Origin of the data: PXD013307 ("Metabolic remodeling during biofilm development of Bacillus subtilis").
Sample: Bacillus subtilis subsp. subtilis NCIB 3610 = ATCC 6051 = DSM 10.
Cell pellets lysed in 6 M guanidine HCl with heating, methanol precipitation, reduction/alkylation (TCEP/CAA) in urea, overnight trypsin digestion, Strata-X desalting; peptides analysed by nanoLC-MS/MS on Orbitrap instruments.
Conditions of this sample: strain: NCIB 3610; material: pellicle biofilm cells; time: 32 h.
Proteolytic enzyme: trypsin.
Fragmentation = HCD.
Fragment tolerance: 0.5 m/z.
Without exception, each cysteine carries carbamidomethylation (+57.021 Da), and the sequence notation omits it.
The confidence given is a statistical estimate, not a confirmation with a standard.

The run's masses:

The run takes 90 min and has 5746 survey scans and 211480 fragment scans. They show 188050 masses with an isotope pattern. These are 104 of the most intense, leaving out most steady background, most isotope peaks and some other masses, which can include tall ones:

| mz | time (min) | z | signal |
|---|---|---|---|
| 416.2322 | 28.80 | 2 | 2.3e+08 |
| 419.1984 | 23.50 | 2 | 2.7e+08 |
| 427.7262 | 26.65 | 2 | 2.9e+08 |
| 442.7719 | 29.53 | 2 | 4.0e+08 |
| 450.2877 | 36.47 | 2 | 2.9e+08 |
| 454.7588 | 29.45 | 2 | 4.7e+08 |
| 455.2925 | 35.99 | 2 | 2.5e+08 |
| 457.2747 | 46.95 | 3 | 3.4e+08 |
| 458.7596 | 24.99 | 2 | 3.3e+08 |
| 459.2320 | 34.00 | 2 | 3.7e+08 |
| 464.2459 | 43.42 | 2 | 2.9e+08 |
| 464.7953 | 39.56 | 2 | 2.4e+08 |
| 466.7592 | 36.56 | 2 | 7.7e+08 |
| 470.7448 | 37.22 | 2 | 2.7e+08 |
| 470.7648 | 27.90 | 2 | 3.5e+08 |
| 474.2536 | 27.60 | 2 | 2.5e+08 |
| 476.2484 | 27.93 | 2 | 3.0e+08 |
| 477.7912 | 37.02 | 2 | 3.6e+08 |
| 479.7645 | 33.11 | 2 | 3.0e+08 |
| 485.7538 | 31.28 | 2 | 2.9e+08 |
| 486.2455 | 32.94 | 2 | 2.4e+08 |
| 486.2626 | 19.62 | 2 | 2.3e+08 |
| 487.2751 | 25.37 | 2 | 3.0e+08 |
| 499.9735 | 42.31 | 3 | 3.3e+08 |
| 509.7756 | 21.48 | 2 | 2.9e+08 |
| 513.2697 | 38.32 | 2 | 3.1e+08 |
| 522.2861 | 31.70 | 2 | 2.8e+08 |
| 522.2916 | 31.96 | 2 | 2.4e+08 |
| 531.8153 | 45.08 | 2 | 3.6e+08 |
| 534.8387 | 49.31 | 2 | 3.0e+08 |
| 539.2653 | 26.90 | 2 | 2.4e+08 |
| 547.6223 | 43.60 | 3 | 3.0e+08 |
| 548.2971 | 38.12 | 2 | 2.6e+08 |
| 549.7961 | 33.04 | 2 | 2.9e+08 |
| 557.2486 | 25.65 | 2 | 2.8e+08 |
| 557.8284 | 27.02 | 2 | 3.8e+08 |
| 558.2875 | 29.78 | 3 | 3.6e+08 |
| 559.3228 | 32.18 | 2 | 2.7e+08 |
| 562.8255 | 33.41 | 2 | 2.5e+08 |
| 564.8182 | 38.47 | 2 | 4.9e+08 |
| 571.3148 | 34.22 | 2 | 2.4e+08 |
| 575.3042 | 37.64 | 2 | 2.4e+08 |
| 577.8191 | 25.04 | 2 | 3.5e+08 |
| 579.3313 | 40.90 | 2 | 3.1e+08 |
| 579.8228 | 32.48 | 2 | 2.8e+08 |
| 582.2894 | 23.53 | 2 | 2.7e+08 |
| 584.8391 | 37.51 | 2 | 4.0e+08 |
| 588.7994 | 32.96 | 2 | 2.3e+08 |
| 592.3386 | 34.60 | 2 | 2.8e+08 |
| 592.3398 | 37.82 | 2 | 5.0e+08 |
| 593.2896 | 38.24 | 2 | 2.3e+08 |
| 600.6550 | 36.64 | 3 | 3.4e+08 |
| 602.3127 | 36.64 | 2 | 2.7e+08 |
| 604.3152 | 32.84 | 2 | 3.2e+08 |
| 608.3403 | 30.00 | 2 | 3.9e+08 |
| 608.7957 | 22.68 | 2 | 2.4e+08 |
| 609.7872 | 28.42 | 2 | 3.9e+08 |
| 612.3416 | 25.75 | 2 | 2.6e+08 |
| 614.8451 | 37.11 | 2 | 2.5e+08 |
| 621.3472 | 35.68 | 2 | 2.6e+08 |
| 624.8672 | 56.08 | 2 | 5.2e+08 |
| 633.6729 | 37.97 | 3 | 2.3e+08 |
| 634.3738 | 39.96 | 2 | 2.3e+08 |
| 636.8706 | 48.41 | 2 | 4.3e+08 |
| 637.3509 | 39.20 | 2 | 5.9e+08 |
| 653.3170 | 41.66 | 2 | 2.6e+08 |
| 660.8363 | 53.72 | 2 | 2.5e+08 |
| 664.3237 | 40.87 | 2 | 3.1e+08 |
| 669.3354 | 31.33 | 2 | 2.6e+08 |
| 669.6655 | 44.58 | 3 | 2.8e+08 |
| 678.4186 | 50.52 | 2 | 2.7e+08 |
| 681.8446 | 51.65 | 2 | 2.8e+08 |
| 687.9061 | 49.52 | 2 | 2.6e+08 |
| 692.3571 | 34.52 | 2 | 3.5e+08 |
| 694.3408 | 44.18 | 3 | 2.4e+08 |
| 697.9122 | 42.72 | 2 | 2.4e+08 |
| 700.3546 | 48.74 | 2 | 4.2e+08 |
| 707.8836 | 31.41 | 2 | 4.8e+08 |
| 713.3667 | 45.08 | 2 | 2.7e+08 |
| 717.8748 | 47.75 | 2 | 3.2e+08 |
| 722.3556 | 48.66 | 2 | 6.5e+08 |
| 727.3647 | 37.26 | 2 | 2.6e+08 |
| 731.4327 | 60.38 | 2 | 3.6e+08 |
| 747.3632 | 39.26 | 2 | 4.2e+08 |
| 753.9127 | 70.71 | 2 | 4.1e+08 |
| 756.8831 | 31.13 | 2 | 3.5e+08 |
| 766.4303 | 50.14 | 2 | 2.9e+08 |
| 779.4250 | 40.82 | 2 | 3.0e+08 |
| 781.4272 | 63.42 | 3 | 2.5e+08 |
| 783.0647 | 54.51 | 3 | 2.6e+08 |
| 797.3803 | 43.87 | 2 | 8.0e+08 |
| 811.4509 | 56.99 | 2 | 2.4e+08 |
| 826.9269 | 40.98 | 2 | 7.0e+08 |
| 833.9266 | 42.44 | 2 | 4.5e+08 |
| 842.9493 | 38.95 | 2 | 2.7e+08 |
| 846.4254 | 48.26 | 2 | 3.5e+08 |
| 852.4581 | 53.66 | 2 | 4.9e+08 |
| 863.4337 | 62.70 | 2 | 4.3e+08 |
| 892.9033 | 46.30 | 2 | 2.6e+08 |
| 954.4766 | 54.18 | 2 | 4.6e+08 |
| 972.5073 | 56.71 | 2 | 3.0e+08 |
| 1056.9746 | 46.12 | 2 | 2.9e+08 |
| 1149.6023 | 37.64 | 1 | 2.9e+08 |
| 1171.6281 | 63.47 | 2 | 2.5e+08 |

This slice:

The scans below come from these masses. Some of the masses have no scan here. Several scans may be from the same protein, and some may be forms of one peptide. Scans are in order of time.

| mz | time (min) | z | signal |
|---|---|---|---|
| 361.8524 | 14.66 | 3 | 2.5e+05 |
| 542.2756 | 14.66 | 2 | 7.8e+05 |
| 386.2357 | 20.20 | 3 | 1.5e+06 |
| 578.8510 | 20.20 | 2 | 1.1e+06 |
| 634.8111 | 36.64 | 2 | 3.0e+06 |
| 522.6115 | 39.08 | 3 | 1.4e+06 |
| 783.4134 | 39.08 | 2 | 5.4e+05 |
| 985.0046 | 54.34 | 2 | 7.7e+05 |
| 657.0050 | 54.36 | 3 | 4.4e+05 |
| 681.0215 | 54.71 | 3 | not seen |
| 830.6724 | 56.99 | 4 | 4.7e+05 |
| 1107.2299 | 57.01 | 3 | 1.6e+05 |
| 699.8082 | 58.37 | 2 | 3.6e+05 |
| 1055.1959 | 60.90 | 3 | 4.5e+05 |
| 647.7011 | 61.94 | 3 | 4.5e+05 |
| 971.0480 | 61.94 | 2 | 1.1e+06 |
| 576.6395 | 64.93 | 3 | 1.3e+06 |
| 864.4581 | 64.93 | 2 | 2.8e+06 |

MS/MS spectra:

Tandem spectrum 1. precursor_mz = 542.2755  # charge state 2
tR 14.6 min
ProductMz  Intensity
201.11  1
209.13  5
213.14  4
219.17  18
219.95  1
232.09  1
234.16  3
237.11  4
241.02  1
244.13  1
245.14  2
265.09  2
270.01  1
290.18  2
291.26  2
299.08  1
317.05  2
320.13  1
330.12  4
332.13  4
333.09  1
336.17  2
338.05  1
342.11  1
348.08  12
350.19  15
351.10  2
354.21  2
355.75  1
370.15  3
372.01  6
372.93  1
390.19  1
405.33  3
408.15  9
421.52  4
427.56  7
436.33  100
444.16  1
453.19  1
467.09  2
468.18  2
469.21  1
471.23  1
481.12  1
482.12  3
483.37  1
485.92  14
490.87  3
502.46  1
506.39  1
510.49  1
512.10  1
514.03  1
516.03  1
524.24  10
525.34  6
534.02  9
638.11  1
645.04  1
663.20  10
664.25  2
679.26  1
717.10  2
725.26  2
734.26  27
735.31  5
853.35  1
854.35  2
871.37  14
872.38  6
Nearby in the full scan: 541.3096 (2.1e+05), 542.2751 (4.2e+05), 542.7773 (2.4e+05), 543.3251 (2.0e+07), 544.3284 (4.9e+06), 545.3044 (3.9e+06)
Assigned peaks:
234.16,y(2)
291.26,y(3)
405.33,y(4)
663.20,y(6)
734.26,y(7)
871.37,y(8)
436.33,y(8)++
485.92,y(9)++
213.14,b(2)
350.19,b(3)
351.10,b(3) iso1
664.25,y(6) iso1
735.31,y(7) iso1
872.38,y(8) iso1
Match: LVHAEENGSK [high]
Source protein: Polyketide biosynthesis cytochrome P450 PksS (pksS, O31785)

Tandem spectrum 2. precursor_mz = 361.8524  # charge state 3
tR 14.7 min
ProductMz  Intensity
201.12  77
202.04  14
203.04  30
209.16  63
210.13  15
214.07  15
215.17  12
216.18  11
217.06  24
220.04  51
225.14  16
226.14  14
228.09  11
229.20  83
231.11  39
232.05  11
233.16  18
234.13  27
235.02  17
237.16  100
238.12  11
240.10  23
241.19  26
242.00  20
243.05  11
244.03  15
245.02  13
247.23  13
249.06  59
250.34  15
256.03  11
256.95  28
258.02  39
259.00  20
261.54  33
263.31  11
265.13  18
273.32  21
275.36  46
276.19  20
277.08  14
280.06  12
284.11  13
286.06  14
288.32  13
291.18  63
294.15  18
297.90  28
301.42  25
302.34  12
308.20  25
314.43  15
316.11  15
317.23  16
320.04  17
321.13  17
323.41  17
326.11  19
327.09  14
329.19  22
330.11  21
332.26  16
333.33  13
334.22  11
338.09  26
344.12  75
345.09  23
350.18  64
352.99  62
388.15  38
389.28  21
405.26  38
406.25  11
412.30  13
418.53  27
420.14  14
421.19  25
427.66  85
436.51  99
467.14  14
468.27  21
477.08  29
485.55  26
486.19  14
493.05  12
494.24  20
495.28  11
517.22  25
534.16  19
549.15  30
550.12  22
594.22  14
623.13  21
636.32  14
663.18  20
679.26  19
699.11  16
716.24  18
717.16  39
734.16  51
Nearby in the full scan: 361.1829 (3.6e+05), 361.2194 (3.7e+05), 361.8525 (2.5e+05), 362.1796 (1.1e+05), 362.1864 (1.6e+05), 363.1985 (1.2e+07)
Same neutral mass as scan 1, in a different charge state and at about the same time. The peaks in common include that scan's b(3), y(2), y(3), y(4), y(6), y(7) and y(8)++.
Assigned peaks:
234.13,y(2)
291.18,y(3)
405.26,y(4)
534.16,y(5)
663.18,y(6)
734.16,y(7)
436.51,y(8)++
350.18,b(3)
421.19,b(4)
679.26,b(6)
332.26,y(6)++ or b(3)-H2O
406.25,y(4) iso1
Match: LVHAEENGSK [high]
Source protein: Polyketide biosynthesis cytochrome P450 PksS (pksS, O31785)

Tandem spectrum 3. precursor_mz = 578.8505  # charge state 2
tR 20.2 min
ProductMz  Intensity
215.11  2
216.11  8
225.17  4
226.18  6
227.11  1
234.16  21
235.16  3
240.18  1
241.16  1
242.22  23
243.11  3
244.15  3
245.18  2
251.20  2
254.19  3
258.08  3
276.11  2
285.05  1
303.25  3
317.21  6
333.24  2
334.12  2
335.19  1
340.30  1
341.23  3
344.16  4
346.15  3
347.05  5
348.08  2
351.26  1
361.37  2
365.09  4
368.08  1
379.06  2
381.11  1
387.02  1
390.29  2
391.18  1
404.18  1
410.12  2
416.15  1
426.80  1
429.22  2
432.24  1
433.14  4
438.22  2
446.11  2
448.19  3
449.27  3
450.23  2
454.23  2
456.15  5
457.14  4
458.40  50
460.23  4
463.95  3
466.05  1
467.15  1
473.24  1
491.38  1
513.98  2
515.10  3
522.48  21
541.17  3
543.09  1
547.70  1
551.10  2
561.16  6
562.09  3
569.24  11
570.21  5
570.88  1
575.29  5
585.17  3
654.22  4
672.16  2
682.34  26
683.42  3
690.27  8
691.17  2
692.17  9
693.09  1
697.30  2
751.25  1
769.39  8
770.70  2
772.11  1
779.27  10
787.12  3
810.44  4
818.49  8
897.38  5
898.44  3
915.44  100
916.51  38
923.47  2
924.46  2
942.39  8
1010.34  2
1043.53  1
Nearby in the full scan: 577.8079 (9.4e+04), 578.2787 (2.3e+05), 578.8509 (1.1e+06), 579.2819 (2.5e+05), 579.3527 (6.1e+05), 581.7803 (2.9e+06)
Assigned peaks:
234.16,y(2)
347.05,y(3)
460.23,y(4)
575.29,y(5)
690.27,y(6)
818.49,y(7)
915.44,y(8)
458.40,y(8)++
522.48,y(9)++
242.22,b(2)
810.44,b(7)
923.47,b(8)
216.11,y(2)-H2O
897.38,y(8)-H2O
225.17,b(2)-NH3
449.27,b(4)-H2O
691.17,y(6) iso1
916.51,y(8) iso1
Match: IKPKDDLISK [high]
Source protein: Polyketide biosynthesis cytochrome P450 PksS (pksS, O31785)

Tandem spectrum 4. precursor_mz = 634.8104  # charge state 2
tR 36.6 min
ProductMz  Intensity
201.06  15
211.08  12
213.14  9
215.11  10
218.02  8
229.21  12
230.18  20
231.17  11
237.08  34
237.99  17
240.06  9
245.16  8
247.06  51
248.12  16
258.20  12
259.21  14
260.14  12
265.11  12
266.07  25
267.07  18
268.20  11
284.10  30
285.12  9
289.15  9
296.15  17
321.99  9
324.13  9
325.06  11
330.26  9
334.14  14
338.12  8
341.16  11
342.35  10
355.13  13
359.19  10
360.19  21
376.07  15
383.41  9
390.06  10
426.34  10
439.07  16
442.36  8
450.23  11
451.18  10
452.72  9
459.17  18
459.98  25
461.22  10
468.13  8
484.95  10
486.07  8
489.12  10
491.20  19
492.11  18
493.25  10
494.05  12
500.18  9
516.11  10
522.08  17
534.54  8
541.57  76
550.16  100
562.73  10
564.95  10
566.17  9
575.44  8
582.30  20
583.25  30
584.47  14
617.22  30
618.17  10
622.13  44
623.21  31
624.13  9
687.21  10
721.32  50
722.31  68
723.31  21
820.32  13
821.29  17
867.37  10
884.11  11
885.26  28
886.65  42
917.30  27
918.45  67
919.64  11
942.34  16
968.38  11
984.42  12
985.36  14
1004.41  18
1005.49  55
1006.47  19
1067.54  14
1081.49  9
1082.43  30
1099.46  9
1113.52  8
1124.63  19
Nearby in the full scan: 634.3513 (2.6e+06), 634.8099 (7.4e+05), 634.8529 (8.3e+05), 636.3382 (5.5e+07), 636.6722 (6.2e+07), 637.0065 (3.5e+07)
Assigned peaks:
289.15,y(2)
360.19,y(3)
491.20,y(4)
622.13,y(5)
721.32,y(6)
820.32,y(7)
917.30,y(8)
1004.41,y(9)
265.11,b(2)
247.06,b(2)-H2O
334.14,b(3)-H2O
237.08,a(2)
324.13,a(3)
Match: YTSPVVMMANR [fairly high]
Source protein: Polyketide biosynthesis cytochrome P450 PksS (pksS, O31785)

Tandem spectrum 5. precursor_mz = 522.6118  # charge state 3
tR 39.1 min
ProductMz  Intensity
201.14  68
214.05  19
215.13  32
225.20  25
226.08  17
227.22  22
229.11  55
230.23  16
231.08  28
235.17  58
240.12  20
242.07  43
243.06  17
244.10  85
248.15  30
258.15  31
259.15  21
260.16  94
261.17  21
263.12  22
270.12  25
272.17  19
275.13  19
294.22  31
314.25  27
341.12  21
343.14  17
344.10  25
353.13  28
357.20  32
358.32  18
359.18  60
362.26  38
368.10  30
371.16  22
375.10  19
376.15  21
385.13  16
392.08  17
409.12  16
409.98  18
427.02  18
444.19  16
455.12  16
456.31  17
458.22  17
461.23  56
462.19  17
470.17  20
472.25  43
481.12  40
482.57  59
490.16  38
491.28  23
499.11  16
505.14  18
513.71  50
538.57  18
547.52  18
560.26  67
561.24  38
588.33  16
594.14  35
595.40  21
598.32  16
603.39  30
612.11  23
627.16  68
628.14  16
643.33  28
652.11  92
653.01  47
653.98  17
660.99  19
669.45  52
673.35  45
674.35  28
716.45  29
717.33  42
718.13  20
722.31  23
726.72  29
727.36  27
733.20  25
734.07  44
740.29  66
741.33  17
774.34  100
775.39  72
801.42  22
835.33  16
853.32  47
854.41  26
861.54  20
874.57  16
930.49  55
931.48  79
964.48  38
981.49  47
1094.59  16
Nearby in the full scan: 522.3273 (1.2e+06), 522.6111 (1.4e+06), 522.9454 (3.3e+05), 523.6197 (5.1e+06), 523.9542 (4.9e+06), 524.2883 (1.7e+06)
Assigned peaks:
260.16,y(2)
375.10,y(3)
490.16,y(4)
627.16,y(5)
740.29,y(6)
853.32,y(7)
981.49,y(8)
1094.59,y(9)
612.11,y(10)++
669.45,y(11)++
229.11,b(2)
344.10,b(3)
472.25,b(4)
357.20,b(6)++
470.17,b(8)++
455.12,b(4)-NH3
201.14,a(2)
628.14,y(5) iso1
741.33,y(6) iso1
854.41,y(7) iso1
Match: LDDQIQIIHDDLK [high]
Source protein: Probable RNA methyltransferase YabB (yabB, P37543)

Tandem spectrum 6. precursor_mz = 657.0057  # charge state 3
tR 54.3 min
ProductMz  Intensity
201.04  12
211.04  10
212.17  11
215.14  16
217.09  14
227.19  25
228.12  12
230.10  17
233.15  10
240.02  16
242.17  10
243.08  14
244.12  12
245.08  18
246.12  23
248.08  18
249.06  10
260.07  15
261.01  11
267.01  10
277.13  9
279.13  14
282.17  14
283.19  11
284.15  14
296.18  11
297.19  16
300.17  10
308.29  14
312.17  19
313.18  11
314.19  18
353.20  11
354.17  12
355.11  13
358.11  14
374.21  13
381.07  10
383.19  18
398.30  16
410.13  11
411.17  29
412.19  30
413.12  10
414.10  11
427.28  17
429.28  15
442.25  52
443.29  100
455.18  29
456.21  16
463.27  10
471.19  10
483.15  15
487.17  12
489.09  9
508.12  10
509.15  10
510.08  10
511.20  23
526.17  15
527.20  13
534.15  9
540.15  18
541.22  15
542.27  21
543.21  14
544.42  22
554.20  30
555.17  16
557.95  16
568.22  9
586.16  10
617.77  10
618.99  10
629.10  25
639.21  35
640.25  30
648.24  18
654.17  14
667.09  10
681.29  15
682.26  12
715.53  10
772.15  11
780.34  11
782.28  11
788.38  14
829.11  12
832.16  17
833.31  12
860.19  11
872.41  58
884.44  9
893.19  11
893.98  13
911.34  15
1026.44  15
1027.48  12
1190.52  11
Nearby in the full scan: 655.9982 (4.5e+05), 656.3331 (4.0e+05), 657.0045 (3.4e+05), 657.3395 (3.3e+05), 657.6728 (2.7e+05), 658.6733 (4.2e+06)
Assigned peaks:
248.08,y(2)
411.17,y(3)
540.15,y(4)
654.17,y(5)
782.28,y(6)
911.34,y(7)
1026.44,y(8)
872.41,y(14)++
227.19,b(2)
681.29,b(6)
715.53,b(12)++
296.18,a(3)
780.34,b(7) or b(13)++
1027.48,y(8) iso1
Match: ILPPLFVYDEQNEYTK [high]
Source protein: Probable RNA methyltransferase YabB (yabB, P37543)

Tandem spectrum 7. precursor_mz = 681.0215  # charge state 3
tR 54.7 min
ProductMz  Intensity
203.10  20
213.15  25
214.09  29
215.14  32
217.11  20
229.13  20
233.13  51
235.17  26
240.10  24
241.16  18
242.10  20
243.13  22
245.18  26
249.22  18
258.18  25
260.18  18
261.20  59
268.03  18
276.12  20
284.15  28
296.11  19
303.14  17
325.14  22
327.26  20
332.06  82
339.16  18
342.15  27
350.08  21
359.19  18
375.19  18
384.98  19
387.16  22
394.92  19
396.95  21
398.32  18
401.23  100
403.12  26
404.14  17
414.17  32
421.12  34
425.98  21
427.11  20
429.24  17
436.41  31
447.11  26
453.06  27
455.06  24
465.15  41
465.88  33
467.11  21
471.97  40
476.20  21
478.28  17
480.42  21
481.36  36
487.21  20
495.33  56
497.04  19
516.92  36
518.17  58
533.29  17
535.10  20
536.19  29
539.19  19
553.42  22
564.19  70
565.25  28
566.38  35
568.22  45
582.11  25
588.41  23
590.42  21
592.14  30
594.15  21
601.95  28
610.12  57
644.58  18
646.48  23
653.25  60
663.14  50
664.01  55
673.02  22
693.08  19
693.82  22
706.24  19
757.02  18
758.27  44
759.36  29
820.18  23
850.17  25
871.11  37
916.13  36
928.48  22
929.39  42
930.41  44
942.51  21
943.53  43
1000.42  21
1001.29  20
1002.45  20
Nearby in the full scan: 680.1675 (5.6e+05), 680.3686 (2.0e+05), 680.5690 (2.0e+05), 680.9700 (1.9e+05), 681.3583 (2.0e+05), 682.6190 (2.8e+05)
Assigned peaks:
929.39,y(7)
1000.42,y(8)
401.23,b(3)
758.27,b(6)
436.41,b(7)++
942.51,b(8)
471.97,b(8)++
663.14,b(12)++
276.12,a(2)
Match: RFPDIELAVAPDDIQWR [high]
Source protein: Polyketide biosynthesis cytochrome P450 PksS (pksS, O31785)

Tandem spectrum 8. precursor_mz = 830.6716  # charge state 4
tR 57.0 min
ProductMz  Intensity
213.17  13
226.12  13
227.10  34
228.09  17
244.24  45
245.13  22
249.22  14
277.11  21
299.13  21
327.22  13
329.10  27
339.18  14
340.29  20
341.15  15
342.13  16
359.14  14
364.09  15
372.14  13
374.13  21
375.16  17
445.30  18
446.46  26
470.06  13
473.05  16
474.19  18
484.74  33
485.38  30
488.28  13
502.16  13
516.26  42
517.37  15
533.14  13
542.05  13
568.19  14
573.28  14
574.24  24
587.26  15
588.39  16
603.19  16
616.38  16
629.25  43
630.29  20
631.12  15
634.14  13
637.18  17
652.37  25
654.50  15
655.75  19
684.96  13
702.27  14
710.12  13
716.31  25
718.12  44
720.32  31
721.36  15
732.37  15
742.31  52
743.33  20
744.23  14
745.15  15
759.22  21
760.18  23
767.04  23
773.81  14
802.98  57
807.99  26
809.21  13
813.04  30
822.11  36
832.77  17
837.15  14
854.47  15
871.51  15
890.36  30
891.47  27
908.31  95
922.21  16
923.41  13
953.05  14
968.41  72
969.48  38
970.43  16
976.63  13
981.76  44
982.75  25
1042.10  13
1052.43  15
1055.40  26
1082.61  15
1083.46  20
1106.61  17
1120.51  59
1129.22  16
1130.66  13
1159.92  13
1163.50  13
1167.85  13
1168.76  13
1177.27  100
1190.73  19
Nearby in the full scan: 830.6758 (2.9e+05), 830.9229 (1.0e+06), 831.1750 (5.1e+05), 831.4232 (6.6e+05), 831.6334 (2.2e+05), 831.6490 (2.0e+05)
Assigned peaks:
516.26,y(4)
629.25,y(5)
742.31,y(6)
871.51,y(7)
968.41,y(8)
484.74,y(8)++
1082.61,y(9)
1130.66,y(19)++
329.10,b(3)
573.28,b(5)
720.32,b(6)
890.36,b(8)
502.16,b(9)++
574.24,b(11)++
908.31,b(17)++
981.76,b(18)++
702.27,b(6)-H2O
1055.40,b(19)++ or y(28)+++
517.37,y(4) iso1
630.29,y(5) iso1
721.36,b(6) iso1
743.33,y(6) iso1
969.48,y(8) iso1
Match: RGDMIFIGIGSANRDPNFFENPEILNINR [high]
Source protein: Polyketide biosynthesis cytochrome P450 PksS (pksS, O31785)

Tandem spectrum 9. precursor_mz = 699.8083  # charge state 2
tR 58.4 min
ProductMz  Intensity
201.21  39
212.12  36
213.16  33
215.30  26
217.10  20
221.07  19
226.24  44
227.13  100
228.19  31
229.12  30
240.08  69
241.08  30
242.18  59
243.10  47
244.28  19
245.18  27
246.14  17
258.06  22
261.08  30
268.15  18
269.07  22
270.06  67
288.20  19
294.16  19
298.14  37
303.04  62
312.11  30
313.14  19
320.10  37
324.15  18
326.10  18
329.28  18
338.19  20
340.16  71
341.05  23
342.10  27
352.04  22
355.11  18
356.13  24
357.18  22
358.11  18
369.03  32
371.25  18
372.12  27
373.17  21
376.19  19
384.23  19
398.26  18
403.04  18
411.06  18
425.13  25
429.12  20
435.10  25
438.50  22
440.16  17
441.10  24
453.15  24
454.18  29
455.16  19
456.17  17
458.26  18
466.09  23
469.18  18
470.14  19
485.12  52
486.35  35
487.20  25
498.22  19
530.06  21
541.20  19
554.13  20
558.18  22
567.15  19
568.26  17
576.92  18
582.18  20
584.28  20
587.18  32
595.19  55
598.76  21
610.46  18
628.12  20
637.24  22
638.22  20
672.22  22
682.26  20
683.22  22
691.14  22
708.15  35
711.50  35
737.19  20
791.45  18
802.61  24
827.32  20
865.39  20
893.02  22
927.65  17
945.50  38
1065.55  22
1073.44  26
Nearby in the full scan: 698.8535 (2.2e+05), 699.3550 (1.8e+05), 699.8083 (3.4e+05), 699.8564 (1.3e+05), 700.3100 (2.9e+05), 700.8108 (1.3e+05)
Assigned peaks:
288.20,y(2)
425.13,y(3)
554.13,y(4)
342.10,b(3)
470.14,b(4)
584.28,b(5)
324.15,b(3)-H2O
453.15,b(4)-NH3
567.15,b(5)-NH3
827.32,b(7)-H2O
Match: [-17.0265]-QTEQNM[+15.9949]NEHLR [low]
Source protein: Probable RNA methyltransferase YabB (yabB, P37543), if the peptide is right

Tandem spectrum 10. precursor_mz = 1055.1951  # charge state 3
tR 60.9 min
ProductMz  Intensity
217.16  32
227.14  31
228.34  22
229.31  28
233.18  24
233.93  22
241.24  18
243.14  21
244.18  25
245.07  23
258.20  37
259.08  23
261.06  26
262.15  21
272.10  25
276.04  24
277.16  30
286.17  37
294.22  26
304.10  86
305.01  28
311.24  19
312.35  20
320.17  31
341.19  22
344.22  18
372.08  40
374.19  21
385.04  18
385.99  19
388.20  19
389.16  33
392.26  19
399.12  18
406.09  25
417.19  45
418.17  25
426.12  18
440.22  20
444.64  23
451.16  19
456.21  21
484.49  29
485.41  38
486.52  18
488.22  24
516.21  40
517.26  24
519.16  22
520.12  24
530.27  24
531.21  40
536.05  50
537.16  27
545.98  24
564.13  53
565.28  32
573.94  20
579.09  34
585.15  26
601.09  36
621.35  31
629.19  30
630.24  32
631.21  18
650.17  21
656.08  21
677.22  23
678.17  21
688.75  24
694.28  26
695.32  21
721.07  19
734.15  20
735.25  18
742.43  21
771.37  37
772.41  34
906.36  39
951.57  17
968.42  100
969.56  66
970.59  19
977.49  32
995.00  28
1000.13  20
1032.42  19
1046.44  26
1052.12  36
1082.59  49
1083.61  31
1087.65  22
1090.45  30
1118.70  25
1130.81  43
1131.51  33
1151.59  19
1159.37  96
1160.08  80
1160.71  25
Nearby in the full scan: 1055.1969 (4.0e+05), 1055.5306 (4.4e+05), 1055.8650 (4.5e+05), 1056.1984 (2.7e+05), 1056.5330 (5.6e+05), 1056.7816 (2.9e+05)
Against scan 8, the neutral mass is about 156.09 Da lighter. Shared peaks include that scan's y(4), y(5), y(6), y(8), y(9) and y(19)++. Moved by the same mass: scan 8's b(5) to 417.19 (b(4) here), b(6) to 564.13 (b(5) here).
Assigned peaks:
516.21,y(4)
629.19,y(5)
742.43,y(6)
968.42,y(8)
1082.59,y(9)
995.00,y(16)++
1130.81,y(19)++
1159.37,y(20)++
304.10,b(3)
417.19,b(4)
564.13,b(5)
677.22,b(6)
272.10,y(2)-NH3
399.12,b(4)-H2O
276.04,a(3)
969.56,y(8) iso1
1083.61,y(9) iso1
Match: GDMIFIGIGSANRDPNFFENPEILNINR [high]
Source protein: Polyketide biosynthesis cytochrome P450 PksS (pksS, O31785)

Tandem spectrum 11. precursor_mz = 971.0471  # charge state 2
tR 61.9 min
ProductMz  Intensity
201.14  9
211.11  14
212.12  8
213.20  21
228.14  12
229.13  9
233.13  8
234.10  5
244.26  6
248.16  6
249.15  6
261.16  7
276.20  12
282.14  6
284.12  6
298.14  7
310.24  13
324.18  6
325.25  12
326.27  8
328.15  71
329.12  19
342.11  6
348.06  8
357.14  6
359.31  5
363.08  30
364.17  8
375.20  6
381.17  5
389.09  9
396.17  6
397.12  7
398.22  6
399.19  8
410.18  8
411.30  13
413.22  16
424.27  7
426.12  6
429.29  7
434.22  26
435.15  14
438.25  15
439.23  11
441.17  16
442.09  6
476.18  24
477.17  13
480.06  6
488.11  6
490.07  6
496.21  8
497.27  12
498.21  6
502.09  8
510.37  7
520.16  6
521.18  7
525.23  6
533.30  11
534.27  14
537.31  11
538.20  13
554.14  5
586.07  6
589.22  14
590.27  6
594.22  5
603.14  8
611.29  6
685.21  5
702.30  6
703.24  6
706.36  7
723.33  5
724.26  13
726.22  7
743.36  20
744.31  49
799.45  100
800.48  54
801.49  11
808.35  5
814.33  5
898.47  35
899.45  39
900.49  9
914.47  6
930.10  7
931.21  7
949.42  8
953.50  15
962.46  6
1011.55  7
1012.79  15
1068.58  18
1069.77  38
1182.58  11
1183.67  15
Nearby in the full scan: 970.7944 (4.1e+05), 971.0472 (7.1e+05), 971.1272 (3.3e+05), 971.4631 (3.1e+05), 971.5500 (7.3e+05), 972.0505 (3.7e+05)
Assigned peaks:
276.20,y(2)
363.08,y(3)
476.18,y(4)
589.22,y(5)
799.45,y(7)
898.47,y(8)
1011.55,y(9)
1068.58,y(10)
1182.58,y(11)
914.47,y(17)++
213.20,b(2)
328.15,b(3)
441.17,b(4)
413.22,a(4)
364.17,y(3) iso1
442.09,b(4) iso1
590.27,y(5) iso1
800.48,y(7) iso1
Match: IVDLCTGNGIVPLLLSTR [high]
Source protein: Probable RNA methyltransferase YabB (yabB, P37543)

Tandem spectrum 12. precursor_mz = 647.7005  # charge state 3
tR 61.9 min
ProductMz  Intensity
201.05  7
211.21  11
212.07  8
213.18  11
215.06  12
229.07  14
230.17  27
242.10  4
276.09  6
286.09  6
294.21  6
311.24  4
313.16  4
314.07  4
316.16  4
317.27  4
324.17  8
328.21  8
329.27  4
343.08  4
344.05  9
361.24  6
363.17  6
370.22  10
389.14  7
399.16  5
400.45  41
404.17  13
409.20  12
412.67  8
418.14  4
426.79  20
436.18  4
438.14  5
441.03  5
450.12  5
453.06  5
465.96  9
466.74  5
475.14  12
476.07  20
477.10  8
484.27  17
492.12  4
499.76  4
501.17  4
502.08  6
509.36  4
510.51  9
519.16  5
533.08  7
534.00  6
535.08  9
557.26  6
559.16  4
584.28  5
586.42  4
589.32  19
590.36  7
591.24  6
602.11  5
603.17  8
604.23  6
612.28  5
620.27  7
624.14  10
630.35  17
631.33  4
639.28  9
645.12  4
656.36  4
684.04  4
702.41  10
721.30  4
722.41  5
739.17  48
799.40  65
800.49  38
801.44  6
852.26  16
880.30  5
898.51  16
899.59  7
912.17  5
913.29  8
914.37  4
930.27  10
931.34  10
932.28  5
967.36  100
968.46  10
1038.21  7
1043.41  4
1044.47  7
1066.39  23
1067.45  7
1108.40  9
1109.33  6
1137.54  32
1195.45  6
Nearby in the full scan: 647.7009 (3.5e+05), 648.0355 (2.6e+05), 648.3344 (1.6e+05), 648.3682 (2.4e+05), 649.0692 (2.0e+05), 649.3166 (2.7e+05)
The same neutral mass as scan 11, in a different charge state and at about the same time. The peaks in common include scan 11's b(2), b(3), y(2), y(3), y(4), y(5), y(7) and y(8).
Assigned peaks:
276.09,y(2)
363.17,y(3)
476.07,y(4)
589.32,y(5)
702.41,y(6)
799.40,y(7)
400.45,y(7)++
898.51,y(8)
535.08,y(10)++
213.18,b(2)
328.21,b(3)
930.27,b(9)
465.96,b(9)++
1043.41,b(10)
477.10,y(4) iso1
590.36,y(5) iso1
800.49,y(7) iso1
899.59,y(8) iso1
Match: IVDLCTGNGIVPLLLSTR [high]
Source protein: Probable RNA methyltransferase YabB (yabB, P37543)

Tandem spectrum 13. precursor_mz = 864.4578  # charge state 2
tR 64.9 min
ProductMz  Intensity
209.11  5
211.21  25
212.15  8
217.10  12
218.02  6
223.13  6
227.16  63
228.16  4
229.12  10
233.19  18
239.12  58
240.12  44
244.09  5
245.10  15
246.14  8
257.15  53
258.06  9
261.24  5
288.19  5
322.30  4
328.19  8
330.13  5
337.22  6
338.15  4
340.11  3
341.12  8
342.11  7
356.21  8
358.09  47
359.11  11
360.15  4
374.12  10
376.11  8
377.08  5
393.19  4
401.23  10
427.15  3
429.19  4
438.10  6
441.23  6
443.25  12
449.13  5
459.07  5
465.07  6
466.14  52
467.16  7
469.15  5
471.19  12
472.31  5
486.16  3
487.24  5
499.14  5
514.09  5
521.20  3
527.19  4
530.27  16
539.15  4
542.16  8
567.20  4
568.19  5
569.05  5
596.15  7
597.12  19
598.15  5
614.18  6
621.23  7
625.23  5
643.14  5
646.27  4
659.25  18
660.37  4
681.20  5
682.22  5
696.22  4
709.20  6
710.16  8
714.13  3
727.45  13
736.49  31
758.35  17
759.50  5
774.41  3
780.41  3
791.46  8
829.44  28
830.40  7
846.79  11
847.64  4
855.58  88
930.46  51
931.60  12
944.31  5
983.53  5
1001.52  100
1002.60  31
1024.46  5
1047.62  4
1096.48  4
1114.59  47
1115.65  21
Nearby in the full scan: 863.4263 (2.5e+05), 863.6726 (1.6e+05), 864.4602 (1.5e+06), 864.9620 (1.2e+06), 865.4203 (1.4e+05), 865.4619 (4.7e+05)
Assigned peaks:
288.19,y(2)
401.23,y(3)
530.27,y(4)
659.25,y(5)
758.35,y(6)
829.44,y(7)
930.46,y(8)
1001.52,y(9)
1114.59,y(10)
736.49,y(13)++
257.15,b(2)
614.18,b(5)
983.53,y(9)-H2O
239.12,b(2)-H2O
465.07,b(4)-H2O
466.14,b(4)-NH3
596.15,b(5)-H2O
597.12,b(5)-NH3
709.20,b(6)-H2O
710.16,b(6)-NH3
780.41,b(7)-H2O
229.12,a(2)
727.45,y(13)-H2O++ or b(6)
855.58,precursor-H2O++
467.16,b(4)-NH3 iso1
598.15,b(5)-NH3 iso1
660.37,y(5) iso1
759.50,y(6) iso1
830.40,y(7) iso1
931.60,y(8) iso1
1002.60,y(9) iso1
1115.65,y(10) iso1
Match: QQPEMIATAVEELLR [high]
Source protein: Polyketide biosynthesis cytochrome P450 PksS (pksS, O31785)

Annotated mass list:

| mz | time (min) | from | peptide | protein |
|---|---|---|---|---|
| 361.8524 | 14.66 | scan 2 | LVHAEENGSK | pksS |
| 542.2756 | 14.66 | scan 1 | LVHAEENGSK | pksS |
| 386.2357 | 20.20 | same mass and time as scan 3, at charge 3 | IKPKDDLISK | pksS |
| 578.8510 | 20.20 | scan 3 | IKPKDDLISK | pksS |
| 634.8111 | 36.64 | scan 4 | YTSPVVMMANR | pksS |
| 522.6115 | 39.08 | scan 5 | LDDQIQIIHDDLK | yabB |
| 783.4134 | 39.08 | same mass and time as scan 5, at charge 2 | LDDQIQIIHDDLK | yabB |
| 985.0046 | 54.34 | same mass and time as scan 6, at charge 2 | ILPPLFVYDEQNEYTK | yabB |
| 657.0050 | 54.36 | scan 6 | ILPPLFVYDEQNEYTK | yabB |
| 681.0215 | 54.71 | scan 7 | RFPDIELAVAPDDIQWR | pksS |
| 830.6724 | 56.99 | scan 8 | RGDMIFIGIGSANRDPNFFENPEILNINR | pksS |
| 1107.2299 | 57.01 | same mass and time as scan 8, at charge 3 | RGDMIFIGIGSANRDPNFFENPEILNINR | pksS |
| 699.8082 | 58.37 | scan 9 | [-17.0265]-QTEQNM[+15.9949]NEHLR (only a guess) | yabB, if the peptide is right |
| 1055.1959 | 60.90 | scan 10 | GDMIFIGIGSANRDPNFFENPEILNINR | pksS |
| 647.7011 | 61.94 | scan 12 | IVDLCTGNGIVPLLLSTR | yabB |
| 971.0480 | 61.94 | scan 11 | IVDLCTGNGIVPLLLSTR | yabB |
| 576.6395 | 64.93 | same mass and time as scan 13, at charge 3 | QQPEMIATAVEELLR | pksS |
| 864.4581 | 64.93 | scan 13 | QQPEMIATAVEELLR | pksS |

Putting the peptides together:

- Scans 1, 2, 3, 4, 7, 8, 10 and 13: 7 peptides of Polyketide biosynthesis cytochrome P450 PksS (pksS, O31785). These scans cover residues 206-225, 269-294, 309-337 and 372-388 of its 405 residues.
- Scans 5, 6, 11 and 12: 3 peptides of Probable RNA methyltransferase YabB (yabB, P37543). These scans cover residues 49-66, 93-105 and 222-237 of its 247 residues. Scan 9 may belong here too.